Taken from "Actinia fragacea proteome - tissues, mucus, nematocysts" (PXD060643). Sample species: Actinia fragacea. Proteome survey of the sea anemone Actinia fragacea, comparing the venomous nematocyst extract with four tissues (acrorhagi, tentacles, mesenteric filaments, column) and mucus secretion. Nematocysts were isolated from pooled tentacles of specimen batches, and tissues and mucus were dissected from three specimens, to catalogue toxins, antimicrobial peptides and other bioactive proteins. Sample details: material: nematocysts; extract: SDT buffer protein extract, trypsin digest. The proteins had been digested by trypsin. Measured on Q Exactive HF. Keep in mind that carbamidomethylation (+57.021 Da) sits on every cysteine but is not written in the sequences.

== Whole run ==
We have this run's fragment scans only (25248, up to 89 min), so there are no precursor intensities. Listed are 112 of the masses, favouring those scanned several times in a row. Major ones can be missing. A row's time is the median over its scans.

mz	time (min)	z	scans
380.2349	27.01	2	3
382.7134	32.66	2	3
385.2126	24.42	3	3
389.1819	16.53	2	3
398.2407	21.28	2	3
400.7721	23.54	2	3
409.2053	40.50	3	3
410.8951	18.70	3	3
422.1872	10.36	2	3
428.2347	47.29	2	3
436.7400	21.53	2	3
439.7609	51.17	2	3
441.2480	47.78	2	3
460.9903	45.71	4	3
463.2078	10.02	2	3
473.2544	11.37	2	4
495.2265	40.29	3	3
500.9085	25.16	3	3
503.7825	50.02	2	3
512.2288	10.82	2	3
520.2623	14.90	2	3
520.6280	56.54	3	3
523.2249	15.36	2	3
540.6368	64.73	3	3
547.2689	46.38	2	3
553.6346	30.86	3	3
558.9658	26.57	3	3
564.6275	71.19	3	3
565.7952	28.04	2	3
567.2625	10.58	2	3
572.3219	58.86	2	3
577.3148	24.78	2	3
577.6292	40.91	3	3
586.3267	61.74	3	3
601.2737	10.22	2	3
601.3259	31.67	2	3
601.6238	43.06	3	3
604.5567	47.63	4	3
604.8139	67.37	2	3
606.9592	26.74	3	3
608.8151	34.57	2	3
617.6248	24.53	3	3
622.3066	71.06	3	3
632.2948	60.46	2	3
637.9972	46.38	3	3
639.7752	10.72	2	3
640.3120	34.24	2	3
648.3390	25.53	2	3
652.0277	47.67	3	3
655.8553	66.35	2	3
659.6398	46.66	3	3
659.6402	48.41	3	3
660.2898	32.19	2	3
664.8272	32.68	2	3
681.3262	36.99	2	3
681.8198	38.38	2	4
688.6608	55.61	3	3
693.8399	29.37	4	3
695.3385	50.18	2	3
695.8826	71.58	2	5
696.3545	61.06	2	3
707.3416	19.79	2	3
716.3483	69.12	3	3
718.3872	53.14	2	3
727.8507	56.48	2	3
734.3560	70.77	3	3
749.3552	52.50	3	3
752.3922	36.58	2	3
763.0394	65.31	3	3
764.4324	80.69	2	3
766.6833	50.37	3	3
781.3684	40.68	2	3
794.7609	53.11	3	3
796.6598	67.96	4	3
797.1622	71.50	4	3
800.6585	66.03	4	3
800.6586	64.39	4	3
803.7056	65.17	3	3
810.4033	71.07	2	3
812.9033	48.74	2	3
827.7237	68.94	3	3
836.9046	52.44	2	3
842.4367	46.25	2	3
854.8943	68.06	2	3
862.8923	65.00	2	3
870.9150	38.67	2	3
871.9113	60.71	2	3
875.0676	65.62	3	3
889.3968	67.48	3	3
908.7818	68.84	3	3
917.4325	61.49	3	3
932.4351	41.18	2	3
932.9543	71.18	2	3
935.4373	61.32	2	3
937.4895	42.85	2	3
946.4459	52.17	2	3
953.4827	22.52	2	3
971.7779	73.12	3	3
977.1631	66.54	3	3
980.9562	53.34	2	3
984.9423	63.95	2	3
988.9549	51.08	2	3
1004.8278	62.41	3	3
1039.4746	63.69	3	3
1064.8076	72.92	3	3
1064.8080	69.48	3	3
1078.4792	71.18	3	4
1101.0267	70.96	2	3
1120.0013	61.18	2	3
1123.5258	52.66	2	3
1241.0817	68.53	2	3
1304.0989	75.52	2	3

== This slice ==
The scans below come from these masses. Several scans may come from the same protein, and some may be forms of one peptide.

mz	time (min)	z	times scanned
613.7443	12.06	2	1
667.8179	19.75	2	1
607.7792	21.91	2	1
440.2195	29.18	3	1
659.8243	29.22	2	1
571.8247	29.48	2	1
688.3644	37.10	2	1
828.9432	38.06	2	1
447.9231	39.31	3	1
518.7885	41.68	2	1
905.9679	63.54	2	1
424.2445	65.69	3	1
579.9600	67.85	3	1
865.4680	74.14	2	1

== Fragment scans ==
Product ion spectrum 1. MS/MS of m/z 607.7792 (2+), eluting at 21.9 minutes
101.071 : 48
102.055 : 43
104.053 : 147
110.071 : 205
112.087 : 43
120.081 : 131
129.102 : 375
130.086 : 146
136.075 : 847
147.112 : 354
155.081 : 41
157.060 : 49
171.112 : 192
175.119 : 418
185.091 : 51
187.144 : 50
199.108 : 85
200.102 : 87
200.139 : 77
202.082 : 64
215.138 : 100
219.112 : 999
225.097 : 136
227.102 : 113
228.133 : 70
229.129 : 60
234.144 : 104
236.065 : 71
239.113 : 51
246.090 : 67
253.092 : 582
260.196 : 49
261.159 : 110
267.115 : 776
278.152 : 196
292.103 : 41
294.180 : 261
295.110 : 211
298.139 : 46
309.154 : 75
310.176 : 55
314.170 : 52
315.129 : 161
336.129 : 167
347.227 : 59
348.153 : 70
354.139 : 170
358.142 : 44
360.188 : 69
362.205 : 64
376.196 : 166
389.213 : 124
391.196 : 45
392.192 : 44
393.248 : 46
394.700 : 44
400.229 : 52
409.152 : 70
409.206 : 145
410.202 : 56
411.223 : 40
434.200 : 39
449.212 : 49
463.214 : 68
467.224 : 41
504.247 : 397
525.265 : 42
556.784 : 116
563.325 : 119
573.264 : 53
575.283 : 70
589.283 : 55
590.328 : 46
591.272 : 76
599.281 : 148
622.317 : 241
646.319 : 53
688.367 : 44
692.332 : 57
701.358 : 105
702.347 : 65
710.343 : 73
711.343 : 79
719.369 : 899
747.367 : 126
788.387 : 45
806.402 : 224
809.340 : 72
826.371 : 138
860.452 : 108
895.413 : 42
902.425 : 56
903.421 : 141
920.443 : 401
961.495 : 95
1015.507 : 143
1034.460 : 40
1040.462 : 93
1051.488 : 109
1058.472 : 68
Peptide candidates: {"YMNSPPNTYK": "99%"}
Peaks accounted for: 104.053 is immonium M, 129.102 is y1-18, 130.086 is y1-17, 136.075 is immonium Y, 147.112 is y1, 267.115 is a2, 295.110 is b2, 309.154 is internal PPN, 310.176 is y2, 360.188 is y6(2+), 394.700 is y7-18(2+), 409.152 is b3, 410.202 is internal PPNT, 411.223 is y3, 525.265 is y4, 573.264 is internal PPNTY, 622.317 is y5, 701.358 is y6-18, 702.347 is y6-17, 719.369 is y6, 788.387 is y7-18, 806.402 is y7, 902.425 is y8-18, 903.421 is y8-17, 920.443 is y8, 1034.460 is y9-17, 1051.488 is y9

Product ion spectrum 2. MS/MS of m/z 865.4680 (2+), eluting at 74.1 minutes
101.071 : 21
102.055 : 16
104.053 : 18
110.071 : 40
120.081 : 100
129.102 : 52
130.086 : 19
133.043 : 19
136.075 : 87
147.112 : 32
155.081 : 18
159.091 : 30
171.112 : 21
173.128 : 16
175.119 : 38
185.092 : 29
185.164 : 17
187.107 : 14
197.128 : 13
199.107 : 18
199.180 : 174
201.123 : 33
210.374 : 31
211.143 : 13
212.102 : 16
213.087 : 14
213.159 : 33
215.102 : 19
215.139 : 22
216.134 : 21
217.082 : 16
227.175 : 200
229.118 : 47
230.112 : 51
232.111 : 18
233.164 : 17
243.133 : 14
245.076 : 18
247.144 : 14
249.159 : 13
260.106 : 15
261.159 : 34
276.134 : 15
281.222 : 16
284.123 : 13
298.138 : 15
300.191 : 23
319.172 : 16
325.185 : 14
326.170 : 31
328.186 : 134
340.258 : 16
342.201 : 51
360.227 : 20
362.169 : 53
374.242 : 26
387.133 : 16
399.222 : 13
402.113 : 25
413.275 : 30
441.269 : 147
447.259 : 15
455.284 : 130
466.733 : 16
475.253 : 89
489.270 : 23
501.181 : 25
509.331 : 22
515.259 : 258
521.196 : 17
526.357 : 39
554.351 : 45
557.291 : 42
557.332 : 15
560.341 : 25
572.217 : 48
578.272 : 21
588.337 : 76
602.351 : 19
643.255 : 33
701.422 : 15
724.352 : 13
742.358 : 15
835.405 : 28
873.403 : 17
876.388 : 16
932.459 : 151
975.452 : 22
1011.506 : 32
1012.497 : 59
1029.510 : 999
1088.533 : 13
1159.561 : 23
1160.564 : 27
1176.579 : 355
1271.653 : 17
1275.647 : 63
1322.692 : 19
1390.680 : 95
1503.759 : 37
Peptide candidates: {"LIIDVFPPGTVQMSGR": "99%"}
Peaks accounted for: 101.071 is immonium Q, 104.053 is immonium M, 120.081 is immonium F, 155.081 is internal PG, 173.128 is internal TV-28, 175.119 is y1, 187.107 is internal DV-28, 199.180 is a2, 201.123 is internal TV, 215.102 is internal DV, 227.175 is b2, 229.118 is internal ID, 232.111 is internal QM-28, 247.144 is internal VF, 260.106 is internal QM, 319.172 is y3, 328.186 is internal IDV, 340.258 is b3, 342.201 is internal IID, 362.169 is internal DVF, 441.269 is internal IIDV, 455.284 is b4, 466.733 is y9(2+), 475.253 is internal IDVF, 515.259 is y10(2+), 526.357 is a5, 554.351 is b5, 578.272 is y5, 701.422 is b6, 835.405 is y8, 932.459 is y9, 1011.506 is y10-18, 1029.510 is y10, 1159.561 is y11-17, 1160.564 is y11-17 iso1, 1176.579 is y11, 1275.647 is y12, 1390.680 is y13, 1503.759 is y14

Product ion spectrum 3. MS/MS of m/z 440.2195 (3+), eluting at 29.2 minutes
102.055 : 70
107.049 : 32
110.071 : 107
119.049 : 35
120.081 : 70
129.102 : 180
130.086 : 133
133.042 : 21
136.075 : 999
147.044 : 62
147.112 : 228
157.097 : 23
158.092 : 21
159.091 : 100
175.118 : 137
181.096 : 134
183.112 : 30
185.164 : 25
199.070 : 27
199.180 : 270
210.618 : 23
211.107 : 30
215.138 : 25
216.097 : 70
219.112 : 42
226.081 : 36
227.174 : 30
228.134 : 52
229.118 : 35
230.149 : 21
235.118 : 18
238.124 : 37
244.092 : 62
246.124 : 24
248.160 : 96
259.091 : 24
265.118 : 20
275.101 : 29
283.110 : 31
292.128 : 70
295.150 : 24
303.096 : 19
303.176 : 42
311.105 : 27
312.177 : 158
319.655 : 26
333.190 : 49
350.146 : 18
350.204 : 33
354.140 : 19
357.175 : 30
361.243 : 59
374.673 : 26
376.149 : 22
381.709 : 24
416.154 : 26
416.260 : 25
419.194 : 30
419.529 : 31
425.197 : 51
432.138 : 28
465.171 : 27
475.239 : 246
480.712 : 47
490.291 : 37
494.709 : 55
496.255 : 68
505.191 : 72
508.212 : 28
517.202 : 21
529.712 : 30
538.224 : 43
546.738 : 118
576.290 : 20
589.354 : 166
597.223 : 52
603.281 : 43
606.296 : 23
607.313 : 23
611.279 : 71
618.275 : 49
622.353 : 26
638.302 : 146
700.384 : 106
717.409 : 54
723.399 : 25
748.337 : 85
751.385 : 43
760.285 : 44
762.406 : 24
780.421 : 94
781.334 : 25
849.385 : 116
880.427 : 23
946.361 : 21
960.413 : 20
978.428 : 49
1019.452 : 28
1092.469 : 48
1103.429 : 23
Peptide candidates: {"IINETHDYWK": "99%"}
Peaks accounted for: 102.055 is immonium E, 110.071 is immonium H, 129.102 is y1-18, 130.086 is y1-17, 136.075 is immonium Y, 147.112 is y1, 159.091 is immonium W, 199.180 is a2, 216.097 is internal NE-28, 226.081 is internal NE-18, 227.174 is b2, 228.134 is internal IN, 244.092 is internal NE, 333.190 is y2, 350.146 is internal YW, 354.140 is internal THD, 357.175 is internal INE, 374.673 is y5(2+), 416.154 is internal HDY, 425.197 is y6(2+), 465.171 is internal DYW, 480.712 is y7-18(2+), 496.255 is y3, 517.202 is internal THDY, 538.224 is y8-17(2+), 546.738 is y8(2+), 603.281 is y9(2+), 611.279 is y4, 748.337 is y5, 849.385 is y6, 960.413 is y7-18, 978.428 is y7, 1092.469 is y8
Probable co-eluting peptide: M[Oxidation]YEELYYHR [z=3] - 175.118 is y1, 311.105 is b2, 312.177 is y2, 475.239 is y3, 638.302 is y4, 751.385 is y5, 880.427 is y6

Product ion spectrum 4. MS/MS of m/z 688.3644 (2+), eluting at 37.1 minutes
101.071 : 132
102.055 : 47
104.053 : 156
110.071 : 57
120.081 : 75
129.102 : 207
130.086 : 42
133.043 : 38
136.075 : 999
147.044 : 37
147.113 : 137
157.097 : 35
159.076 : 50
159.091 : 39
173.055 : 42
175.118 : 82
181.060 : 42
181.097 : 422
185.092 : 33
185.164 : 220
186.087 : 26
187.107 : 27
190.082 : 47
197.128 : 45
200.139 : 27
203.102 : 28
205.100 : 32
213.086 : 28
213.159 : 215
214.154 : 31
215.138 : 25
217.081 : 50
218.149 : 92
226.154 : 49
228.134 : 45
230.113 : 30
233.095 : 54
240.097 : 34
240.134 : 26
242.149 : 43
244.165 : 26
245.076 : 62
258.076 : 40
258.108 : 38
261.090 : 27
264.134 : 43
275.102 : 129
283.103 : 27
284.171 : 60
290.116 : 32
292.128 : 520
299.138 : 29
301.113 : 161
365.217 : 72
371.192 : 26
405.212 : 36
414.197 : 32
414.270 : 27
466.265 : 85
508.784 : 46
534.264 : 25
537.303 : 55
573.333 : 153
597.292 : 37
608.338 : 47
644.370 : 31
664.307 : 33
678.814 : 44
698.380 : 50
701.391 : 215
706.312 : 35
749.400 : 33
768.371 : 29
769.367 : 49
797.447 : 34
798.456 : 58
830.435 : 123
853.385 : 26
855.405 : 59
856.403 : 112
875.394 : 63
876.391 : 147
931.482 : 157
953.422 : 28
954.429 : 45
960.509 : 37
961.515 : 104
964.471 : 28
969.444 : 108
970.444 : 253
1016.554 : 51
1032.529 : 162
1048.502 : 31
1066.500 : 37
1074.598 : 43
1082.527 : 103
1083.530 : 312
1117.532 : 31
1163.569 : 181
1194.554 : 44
Peptide candidates: {"VIMTTEGAPISTR": "99%"}
Peaks accounted for: 102.055 is immonium E, 104.053 is immonium M, 175.118 is y1, 185.164 is a2, 213.159 is b2, 573.333 is y5, 644.370 is y6, 701.391 is y7, 830.435 is y8, 931.482 is y9, 1032.529 is y10, 1163.569 is y11

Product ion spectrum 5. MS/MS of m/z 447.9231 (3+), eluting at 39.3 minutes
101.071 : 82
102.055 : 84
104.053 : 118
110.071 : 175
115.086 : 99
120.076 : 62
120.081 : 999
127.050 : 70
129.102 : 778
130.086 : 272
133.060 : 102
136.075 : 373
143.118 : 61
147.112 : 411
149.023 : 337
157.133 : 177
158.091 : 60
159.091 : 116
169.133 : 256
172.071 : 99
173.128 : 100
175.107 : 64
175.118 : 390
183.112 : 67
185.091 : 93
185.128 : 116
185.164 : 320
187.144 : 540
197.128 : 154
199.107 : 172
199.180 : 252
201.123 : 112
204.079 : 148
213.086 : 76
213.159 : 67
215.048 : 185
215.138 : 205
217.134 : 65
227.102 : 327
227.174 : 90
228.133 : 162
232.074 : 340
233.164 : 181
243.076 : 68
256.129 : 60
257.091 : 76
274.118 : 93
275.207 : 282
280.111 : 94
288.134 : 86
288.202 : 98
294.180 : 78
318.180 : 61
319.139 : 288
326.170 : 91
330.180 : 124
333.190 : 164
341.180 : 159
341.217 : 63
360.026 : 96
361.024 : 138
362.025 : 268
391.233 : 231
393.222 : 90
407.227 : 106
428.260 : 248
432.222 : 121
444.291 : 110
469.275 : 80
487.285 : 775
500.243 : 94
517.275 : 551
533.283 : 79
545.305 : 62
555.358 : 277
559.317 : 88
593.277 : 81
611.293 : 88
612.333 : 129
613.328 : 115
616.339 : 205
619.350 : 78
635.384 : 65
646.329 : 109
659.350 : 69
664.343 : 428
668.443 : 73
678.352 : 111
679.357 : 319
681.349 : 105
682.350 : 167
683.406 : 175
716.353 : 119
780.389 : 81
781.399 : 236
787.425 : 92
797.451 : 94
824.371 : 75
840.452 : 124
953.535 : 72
Peptide candidates: {"NGFIINPVPDKK": "99%"}
Peaks accounted for: 120.081 is immonium F, 129.102 is y1-18, 130.086 is y1-17, 147.112 is y1, 172.071 is b2, 275.207 is y2, 294.180 is internal PVP, 318.180 is internal GFI, 319.139 is b3, 341.180 is internal PDK, 341.217 is internal IIN, 432.222 is b4, 469.275 is y4-18, 487.285 is y4, 545.305 is b5, 659.350 is b6, 683.406 is y6, 797.451 is y7

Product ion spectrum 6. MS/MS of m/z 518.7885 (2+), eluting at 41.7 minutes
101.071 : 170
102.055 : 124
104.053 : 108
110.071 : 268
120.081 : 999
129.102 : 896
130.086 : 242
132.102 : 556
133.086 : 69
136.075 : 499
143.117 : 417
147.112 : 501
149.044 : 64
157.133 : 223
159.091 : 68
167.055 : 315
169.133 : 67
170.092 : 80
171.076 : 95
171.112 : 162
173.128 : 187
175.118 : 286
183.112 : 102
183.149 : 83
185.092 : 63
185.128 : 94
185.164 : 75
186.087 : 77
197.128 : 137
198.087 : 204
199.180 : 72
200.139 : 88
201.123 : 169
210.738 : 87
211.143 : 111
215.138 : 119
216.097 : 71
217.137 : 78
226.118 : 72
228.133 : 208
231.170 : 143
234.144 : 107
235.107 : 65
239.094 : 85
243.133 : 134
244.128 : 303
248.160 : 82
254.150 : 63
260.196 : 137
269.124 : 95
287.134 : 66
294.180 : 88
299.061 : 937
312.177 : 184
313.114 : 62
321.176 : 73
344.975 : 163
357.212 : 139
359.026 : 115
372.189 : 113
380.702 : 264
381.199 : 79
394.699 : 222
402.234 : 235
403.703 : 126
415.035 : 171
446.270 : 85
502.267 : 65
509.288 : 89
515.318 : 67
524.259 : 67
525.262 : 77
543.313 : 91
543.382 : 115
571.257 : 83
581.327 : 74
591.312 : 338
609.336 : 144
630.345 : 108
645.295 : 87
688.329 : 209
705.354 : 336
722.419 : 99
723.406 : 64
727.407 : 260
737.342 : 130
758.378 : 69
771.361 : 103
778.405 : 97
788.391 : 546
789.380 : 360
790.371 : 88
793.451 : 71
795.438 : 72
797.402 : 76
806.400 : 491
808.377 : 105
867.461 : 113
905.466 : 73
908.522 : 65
Peptide candidates: not identified

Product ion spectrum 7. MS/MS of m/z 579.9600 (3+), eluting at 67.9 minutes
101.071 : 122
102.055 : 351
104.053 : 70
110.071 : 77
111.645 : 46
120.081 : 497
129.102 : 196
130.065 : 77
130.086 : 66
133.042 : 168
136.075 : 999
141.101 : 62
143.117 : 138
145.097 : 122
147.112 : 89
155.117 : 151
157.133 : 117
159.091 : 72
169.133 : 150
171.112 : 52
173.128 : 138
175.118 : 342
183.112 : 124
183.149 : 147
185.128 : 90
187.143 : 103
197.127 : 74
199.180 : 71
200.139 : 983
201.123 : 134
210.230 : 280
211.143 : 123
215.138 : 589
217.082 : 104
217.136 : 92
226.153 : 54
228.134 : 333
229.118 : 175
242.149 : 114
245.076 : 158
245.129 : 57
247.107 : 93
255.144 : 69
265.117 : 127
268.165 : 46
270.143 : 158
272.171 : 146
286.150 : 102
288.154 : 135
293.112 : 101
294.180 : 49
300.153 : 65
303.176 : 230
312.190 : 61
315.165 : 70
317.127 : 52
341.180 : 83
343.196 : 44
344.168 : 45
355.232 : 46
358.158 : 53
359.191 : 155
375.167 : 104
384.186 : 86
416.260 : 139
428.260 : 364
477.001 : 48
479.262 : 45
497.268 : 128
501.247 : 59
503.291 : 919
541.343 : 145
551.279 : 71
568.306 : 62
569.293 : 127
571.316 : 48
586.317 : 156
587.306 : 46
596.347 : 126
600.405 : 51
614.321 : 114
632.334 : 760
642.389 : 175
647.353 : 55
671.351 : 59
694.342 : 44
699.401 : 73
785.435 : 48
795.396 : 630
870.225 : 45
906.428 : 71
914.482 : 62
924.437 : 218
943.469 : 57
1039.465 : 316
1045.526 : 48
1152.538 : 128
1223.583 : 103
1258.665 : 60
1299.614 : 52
Peptide candidates: {"NISSLALDEYESLQR": "99%"}
Peaks accounted for: 101.071 is immonium Q, 102.055 is immonium E, 136.075 is immonium Y, 157.133 is internal LA-28, 173.128 is internal IS-28, 175.118 is y1, 183.112 is internal IS-18, 185.128 is internal LA, 200.139 is a2, 201.123 is internal IS, 217.082 is internal ES, 228.134 is b2, 229.118 is internal LD, 242.149 is internal LQ, 245.076 is internal DE, 265.117 is internal EY-28, 270.143 is internal ISS-18, 286.150 is y2-17, 288.154 is internal ISS, 293.112 is internal EY, 300.153 is internal ALD, 303.176 is y2, 315.165 is b3, 358.158 is internal LDE, 359.191 is internal SSLA, 384.186 is b4-18, 416.260 is y3, 497.268 is b5-18, 503.291 is y4, 568.306 is b6-18, 569.293 is b6-17, 586.317 is b6, 614.321 is y5-18, 632.334 is y5, 699.401 is b7, 795.396 is y6, 906.428 is y7-18, 924.437 is y7, 943.469 is b9, 1039.465 is y8, 1152.538 is y9, 1223.583 is y10

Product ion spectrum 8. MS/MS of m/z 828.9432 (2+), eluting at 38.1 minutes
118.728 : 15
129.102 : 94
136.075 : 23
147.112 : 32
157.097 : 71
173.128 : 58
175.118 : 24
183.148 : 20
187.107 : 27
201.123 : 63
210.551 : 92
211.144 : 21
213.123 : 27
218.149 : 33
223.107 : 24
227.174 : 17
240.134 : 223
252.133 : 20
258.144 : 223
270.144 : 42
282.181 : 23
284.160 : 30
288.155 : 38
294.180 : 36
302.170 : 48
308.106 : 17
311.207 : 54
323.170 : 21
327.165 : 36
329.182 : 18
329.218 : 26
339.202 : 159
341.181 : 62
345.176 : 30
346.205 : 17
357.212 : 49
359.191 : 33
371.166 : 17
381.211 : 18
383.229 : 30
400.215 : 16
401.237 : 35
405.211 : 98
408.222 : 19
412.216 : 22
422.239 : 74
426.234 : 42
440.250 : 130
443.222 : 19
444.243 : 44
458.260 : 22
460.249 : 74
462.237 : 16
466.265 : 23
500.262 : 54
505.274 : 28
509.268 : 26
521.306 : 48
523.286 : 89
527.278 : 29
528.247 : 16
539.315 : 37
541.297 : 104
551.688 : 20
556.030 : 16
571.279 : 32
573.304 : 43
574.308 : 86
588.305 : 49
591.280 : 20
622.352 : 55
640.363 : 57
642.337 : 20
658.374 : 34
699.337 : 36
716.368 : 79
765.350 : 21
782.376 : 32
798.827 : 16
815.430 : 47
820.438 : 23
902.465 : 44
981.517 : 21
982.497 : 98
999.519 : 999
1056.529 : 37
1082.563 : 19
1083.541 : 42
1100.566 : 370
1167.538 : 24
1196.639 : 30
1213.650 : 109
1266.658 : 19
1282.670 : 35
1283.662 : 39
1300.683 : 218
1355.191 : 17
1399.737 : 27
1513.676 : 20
Peptide candidates: {"GVTVSLTPSVQQNQAK": "90%"}
Peaks accounted for: 129.102 is a2, 147.112 is y1, 157.097 is b2, 187.107 is internal VS, 201.123 is y2-17, 218.149 is y2, 240.134 is b3-18, 258.144 is b3, 270.144 is internal TVS-18, 284.160 is internal PSV, 288.155 is internal TVS, 302.170 is internal SLT, 329.182 is y3-17, 329.218 is a4, 339.202 is b4-18, 346.205 is y3, 357.212 is b4, 371.166 is internal QQN, 401.237 is internal TVSL, 412.216 is internal PSVQ, 426.234 is b5-18, 443.222 is y4-17, 444.243 is b5, 460.249 is y4, 500.262 is y9(2+), 539.315 is b6-18, 571.279 is y5-17, 588.305 is y5, 640.363 is b7-18, 642.337 is y12-17(2+), 658.374 is b7, 699.337 is y6-17, 716.368 is y6, 815.430 is y7, 820.438 is parent-17(2+), 902.465 is y8, 982.497 is y9-17, 999.519 is y9, 1082.563 is y10-18, 1083.541 is y10-17, 1100.566 is y10, 1213.650 is y11, 1282.670 is y12-18, 1283.662 is y12-17, 1300.683 is y12, 1399.737 is y13

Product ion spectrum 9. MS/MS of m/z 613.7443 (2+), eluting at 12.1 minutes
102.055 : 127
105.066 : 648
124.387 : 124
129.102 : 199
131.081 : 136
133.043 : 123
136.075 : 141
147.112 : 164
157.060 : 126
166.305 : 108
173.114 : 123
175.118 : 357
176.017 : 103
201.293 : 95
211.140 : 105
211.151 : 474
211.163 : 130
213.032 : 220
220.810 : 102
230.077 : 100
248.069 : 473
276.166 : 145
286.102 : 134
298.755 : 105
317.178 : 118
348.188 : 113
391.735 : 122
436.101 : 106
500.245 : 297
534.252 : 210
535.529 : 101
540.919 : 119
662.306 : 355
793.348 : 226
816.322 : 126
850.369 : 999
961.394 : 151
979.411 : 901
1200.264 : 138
Peptide candidates: {"SCEGMQEETR": "99%"}
Peaks accounted for: 102.055 is immonium E, 133.043 is immonium C(cam), 175.118 is y1, 248.069 is b2, 276.166 is y2, 534.252 is y4, 662.306 is y5, 793.348 is y6, 850.369 is y7, 961.394 is y8-18, 979.411 is y8

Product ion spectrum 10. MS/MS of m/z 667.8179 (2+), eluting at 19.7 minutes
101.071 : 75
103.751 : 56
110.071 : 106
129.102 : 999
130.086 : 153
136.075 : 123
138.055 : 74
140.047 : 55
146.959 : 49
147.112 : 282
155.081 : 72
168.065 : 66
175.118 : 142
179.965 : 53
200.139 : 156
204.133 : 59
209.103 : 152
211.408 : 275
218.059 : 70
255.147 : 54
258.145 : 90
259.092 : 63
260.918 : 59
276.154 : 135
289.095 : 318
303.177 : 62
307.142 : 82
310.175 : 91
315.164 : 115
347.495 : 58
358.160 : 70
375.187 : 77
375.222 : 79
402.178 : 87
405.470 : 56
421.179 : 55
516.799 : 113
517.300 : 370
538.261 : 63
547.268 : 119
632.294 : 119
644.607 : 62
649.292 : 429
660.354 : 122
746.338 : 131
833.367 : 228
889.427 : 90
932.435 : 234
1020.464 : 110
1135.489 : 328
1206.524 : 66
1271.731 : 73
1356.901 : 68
Peptide candidates: {"AKDMNDIGDVEK": "99%"}
Peaks accounted for: 129.102 is y1-18, 130.086 is y1-17, 147.112 is y1, 200.139 is b2, 258.145 is y2-18, 276.154 is y2, 315.164 is b3, 375.222 is y3, 547.268 is y5, 632.294 is y11(2+), 660.354 is y6, 889.427 is y8, 1020.464 is y9, 1135.489 is y10

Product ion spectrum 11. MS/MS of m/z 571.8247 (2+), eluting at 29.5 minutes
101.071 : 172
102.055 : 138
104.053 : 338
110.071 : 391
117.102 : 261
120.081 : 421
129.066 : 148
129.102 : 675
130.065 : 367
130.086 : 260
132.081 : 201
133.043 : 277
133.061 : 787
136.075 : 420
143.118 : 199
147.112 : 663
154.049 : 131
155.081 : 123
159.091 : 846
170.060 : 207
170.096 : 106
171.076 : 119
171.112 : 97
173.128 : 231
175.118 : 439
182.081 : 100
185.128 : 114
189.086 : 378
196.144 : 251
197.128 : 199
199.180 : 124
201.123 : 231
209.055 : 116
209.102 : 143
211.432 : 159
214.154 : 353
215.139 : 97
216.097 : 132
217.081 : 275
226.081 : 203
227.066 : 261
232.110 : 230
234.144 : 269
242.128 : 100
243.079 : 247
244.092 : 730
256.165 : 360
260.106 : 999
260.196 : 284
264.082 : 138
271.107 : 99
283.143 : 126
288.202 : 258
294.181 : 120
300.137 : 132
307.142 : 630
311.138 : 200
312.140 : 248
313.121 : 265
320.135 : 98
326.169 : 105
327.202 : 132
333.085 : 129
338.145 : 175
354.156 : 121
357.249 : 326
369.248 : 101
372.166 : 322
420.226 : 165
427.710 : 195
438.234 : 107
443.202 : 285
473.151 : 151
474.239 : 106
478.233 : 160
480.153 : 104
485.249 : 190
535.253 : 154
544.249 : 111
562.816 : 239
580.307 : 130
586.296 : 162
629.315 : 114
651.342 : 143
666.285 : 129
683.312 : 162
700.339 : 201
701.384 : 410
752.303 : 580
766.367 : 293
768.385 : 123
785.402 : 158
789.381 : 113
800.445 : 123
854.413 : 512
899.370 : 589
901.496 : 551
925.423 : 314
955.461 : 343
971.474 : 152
Peptide candidates: {"QITVTNEPIK": "90%"}
Peaks accounted for: 101.071 is a1, 102.055 is immonium E, 129.102 is y1-18, 130.086 is y1-17, 147.112 is y1, 214.154 is a2, 260.196 is y2, 326.169 is b3-17, 357.249 is y3, 562.816 is parent-18(2+), 701.384 is y6, 768.385 is b7-18, 800.445 is y7, 901.496 is y8
Probable co-eluting peptide: DQFGCDICK [z=2] - 244.092 is b2, 307.142 is y2, 420.226 is y3, 535.253 is y4, 752.303 is y6, 899.370 is y7

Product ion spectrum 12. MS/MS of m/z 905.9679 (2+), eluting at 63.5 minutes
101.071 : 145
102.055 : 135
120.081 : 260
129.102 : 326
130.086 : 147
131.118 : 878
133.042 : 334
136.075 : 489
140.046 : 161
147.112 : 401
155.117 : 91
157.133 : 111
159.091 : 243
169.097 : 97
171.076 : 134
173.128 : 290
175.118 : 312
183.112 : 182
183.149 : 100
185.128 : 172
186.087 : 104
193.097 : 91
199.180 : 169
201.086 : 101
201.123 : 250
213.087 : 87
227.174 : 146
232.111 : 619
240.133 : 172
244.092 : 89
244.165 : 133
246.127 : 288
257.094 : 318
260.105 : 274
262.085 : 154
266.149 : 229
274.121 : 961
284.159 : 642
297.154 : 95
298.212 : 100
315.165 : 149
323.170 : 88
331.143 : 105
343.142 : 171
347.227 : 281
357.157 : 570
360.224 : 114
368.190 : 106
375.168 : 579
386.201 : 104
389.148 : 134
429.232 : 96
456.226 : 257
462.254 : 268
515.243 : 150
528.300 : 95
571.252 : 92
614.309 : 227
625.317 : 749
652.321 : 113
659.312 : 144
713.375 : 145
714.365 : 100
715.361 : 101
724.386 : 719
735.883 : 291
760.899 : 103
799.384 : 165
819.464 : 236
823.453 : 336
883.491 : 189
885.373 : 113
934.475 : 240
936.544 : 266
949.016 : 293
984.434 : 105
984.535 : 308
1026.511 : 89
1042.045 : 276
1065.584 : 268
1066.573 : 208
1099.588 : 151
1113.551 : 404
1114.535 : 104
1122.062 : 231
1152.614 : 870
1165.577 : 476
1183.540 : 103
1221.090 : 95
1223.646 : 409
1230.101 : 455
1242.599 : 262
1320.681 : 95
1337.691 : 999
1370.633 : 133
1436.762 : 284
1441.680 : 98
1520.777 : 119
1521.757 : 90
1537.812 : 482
Peptide candidates: {"LCTVNASELVVYDSIK": "99%"}
Peaks accounted for: 102.055 is immonium E, 129.102 is y1-18, 130.086 is y1-17, 133.042 is immonium C(cam), 136.075 is immonium Y, 147.112 is y1, 173.128 is internal TV-28, 183.112 is internal TV-18, 186.087 is internal NA, 201.123 is internal TV, 246.127 is a2, 262.085 is internal CT, 274.121 is b2, 297.154 is internal TVN-18, 315.165 is internal TVN, 347.227 is y3, 357.157 is b3-18, 375.168 is b3, 386.201 is internal TVNA, 429.232 is internal SELV, 456.226 is b4-18, 462.254 is y4, 571.252 is b5-17, 625.317 is y5, 659.312 is b6, 724.386 is y6, 760.899 is y14-17(2+), 823.453 is y7, 936.544 is y8, 1065.584 is y9, 1152.614 is y10, 1223.646 is y11, 1320.681 is y12-17, 1337.691 is y12, 1436.762 is y13, 1520.777 is y14-17, 1537.812 is y14

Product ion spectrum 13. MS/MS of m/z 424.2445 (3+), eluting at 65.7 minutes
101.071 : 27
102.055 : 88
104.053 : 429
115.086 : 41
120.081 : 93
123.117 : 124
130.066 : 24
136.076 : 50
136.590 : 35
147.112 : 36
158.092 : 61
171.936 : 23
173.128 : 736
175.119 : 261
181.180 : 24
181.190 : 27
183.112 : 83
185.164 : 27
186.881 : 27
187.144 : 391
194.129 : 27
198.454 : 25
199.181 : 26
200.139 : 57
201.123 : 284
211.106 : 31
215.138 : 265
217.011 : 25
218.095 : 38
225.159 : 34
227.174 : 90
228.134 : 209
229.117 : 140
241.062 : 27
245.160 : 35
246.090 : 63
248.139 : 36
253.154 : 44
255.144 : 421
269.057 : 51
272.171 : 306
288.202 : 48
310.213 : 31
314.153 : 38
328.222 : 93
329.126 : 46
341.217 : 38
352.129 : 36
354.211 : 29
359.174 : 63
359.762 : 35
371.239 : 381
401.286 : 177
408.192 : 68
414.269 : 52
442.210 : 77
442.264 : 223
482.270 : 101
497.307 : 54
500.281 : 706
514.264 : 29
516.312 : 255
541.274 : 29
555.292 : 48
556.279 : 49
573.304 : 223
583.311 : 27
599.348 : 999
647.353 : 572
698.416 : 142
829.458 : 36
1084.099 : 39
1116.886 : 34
Peptide candidates: {"TLLNMVVEVPR": "99%"}
Peaks accounted for: 102.055 is immonium E, 104.053 is immonium M, 136.590 is y2(2+), 158.092 is y1-17, 175.119 is y1, 187.144 is a2, 199.181 is internal LL-28, 200.139 is internal LN-28, 201.123 is internal VE-28, 211.106 is internal VE-18, 215.138 is b2, 218.095 is internal NM-28, 227.174 is internal LL, 228.134 is internal LN, 229.117 is internal VE, 246.090 is internal NM, 255.144 is y2-17, 272.171 is y2, 310.213 is b3-18, 328.222 is b3, 341.217 is internal LLN, 354.211 is y3-17, 359.174 is internal LNM, 371.239 is y3, 414.269 is a4, 442.264 is b4, 482.270 is y4-18, 500.281 is y4, 555.292 is b5-18, 556.279 is b5-17, 573.304 is b5, 599.348 is y5, 698.416 is y6, 829.458 is y7

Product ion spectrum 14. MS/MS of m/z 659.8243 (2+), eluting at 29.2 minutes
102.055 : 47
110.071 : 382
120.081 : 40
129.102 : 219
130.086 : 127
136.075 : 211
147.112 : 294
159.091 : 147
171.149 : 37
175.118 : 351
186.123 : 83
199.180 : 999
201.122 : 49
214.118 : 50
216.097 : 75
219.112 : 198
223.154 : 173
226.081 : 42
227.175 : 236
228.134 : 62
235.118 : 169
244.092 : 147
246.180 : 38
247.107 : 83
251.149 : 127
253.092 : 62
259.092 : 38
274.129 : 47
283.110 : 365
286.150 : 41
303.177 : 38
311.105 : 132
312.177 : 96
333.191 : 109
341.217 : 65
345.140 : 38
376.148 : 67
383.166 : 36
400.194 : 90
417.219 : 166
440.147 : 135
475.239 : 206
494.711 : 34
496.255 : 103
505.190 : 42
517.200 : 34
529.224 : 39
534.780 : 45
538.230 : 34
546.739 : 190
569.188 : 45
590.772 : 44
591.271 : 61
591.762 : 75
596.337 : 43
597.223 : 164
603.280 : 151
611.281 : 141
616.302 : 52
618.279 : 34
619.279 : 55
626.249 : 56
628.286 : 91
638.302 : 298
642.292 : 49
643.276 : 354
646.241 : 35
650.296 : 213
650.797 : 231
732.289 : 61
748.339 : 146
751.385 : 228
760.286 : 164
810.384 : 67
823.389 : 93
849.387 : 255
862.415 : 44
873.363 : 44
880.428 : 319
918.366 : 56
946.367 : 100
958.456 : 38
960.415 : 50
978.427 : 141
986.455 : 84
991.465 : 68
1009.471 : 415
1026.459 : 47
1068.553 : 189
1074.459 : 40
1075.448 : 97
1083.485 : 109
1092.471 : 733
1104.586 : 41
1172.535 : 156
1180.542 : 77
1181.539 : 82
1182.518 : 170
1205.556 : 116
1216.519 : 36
Same neutral mass as scan 3, at another charge and at about the same time. Shared peaks include that scan's y3, y4, y5, y6, y7, y8, y8(2+) and y9(2+).
Peptide candidates: {"IINETHDYWK": "99%"}
Peaks accounted for: 102.055 is immonium E, 110.071 is immonium H, 129.102 is y1-18, 130.086 is y1-17, 136.075 is immonium Y, 147.112 is y1, 159.091 is immonium W, 199.180 is a2, 227.175 is b2, 333.191 is y2, 341.217 is b3, 345.140 is internal NET, 496.255 is y3, 517.200 is internal THDY, 538.230 is y8-17(2+), 546.739 is y8(2+), 603.280 is y9(2+), 611.281 is y4, 748.339 is y5, 823.389 is b7, 849.387 is y6, 958.456 is a8, 960.415 is y7-18, 978.427 is y7, 986.455 is b8, 1074.459 is y8-18, 1075.448 is y8-17, 1092.471 is y8, 1172.535 is b9, 1205.556 is y9
Probable co-eluting peptide: M[Oxidation]YEELYYHR [z=2] - 175.118 is y1, 311.105 is b2, 312.177 is y2, 440.147 is b3, 475.239 is y3, 569.188 is b4, 638.302 is y4, 751.385 is y5, 880.428 is y6, 1009.471 is y7

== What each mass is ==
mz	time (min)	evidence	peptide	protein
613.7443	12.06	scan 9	SCEGMQEETR	Nodal modulator 3-like (A0A6P8INP4)
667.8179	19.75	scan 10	AKDMNDIGDVEK	Inorganic pyrophosphatase (A0A6P8HE66)
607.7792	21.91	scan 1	YMNSPPNTYK	Mitochondrial uncoupling protein 3-like (A0A6P8IEX6)
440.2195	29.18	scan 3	IINETHDYWK	Inorganic pyrophosphatase (A0A6P8HE66)
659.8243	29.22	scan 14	IINETHDYWK	Inorganic pyrophosphatase (A0A6P8HE66)
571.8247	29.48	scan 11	QITVTNEPIK	Nodal modulator 3-like (A0A6P8INP4)
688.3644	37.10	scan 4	VIMTTEGAPISTR	Nodal modulator 3-like (A0A6P8INP4)
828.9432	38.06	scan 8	GVTVSLTPSVQQNQAK	Nodal modulator 3-like (A0A6P8INP4)
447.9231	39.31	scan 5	NGFIINPVPDKK	Nodal modulator 3-like (A0A6P8INP4)
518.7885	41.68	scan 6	unknown	-
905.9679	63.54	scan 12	LCTVNASELVVYDSIK	Mitochondrial uncoupling protein 3-like (A0A6P8IEX6)
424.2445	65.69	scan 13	TLLNMVVEVPR	Inorganic pyrophosphatase (A0A6P8HE66)
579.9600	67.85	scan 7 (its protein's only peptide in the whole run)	NISSLALDEYESLQR	Shootin-1-like isoform X1 (A0A6P8J4T2) (rests on one peptide)
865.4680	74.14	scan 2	LIIDVFPPGTVQMSGR	Nodal modulator 3-like (A0A6P8INP4)

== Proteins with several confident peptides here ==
- Scans 1 and 12: 2 peptides of Mitochondrial uncoupling protein 3-like (LOC116300236, A0A6P8IEX6, Actinia tenebrosa). These scans cover residues 189-204 and 245-254 of its 316 residues.
- Scans 2, 4, 5, 8, 9 and 11: 6 peptides of Nodal modulator 3-like (LOC116303117, A0A6P8INP4, Actinia tenebrosa). These scans cover residues 411-426, 428-440, 484-493, 517-532, 839-850 and 970-979 of its 1207 residues.
- Scans 3, 10, 13 and 14: 3 peptides of Inorganic pyrophosphatase (LOC116288228, A0A6P8HE66, Actinia tenebrosa). These scans cover residues 80-90, 204-215 and 257-266 of its 327 residues.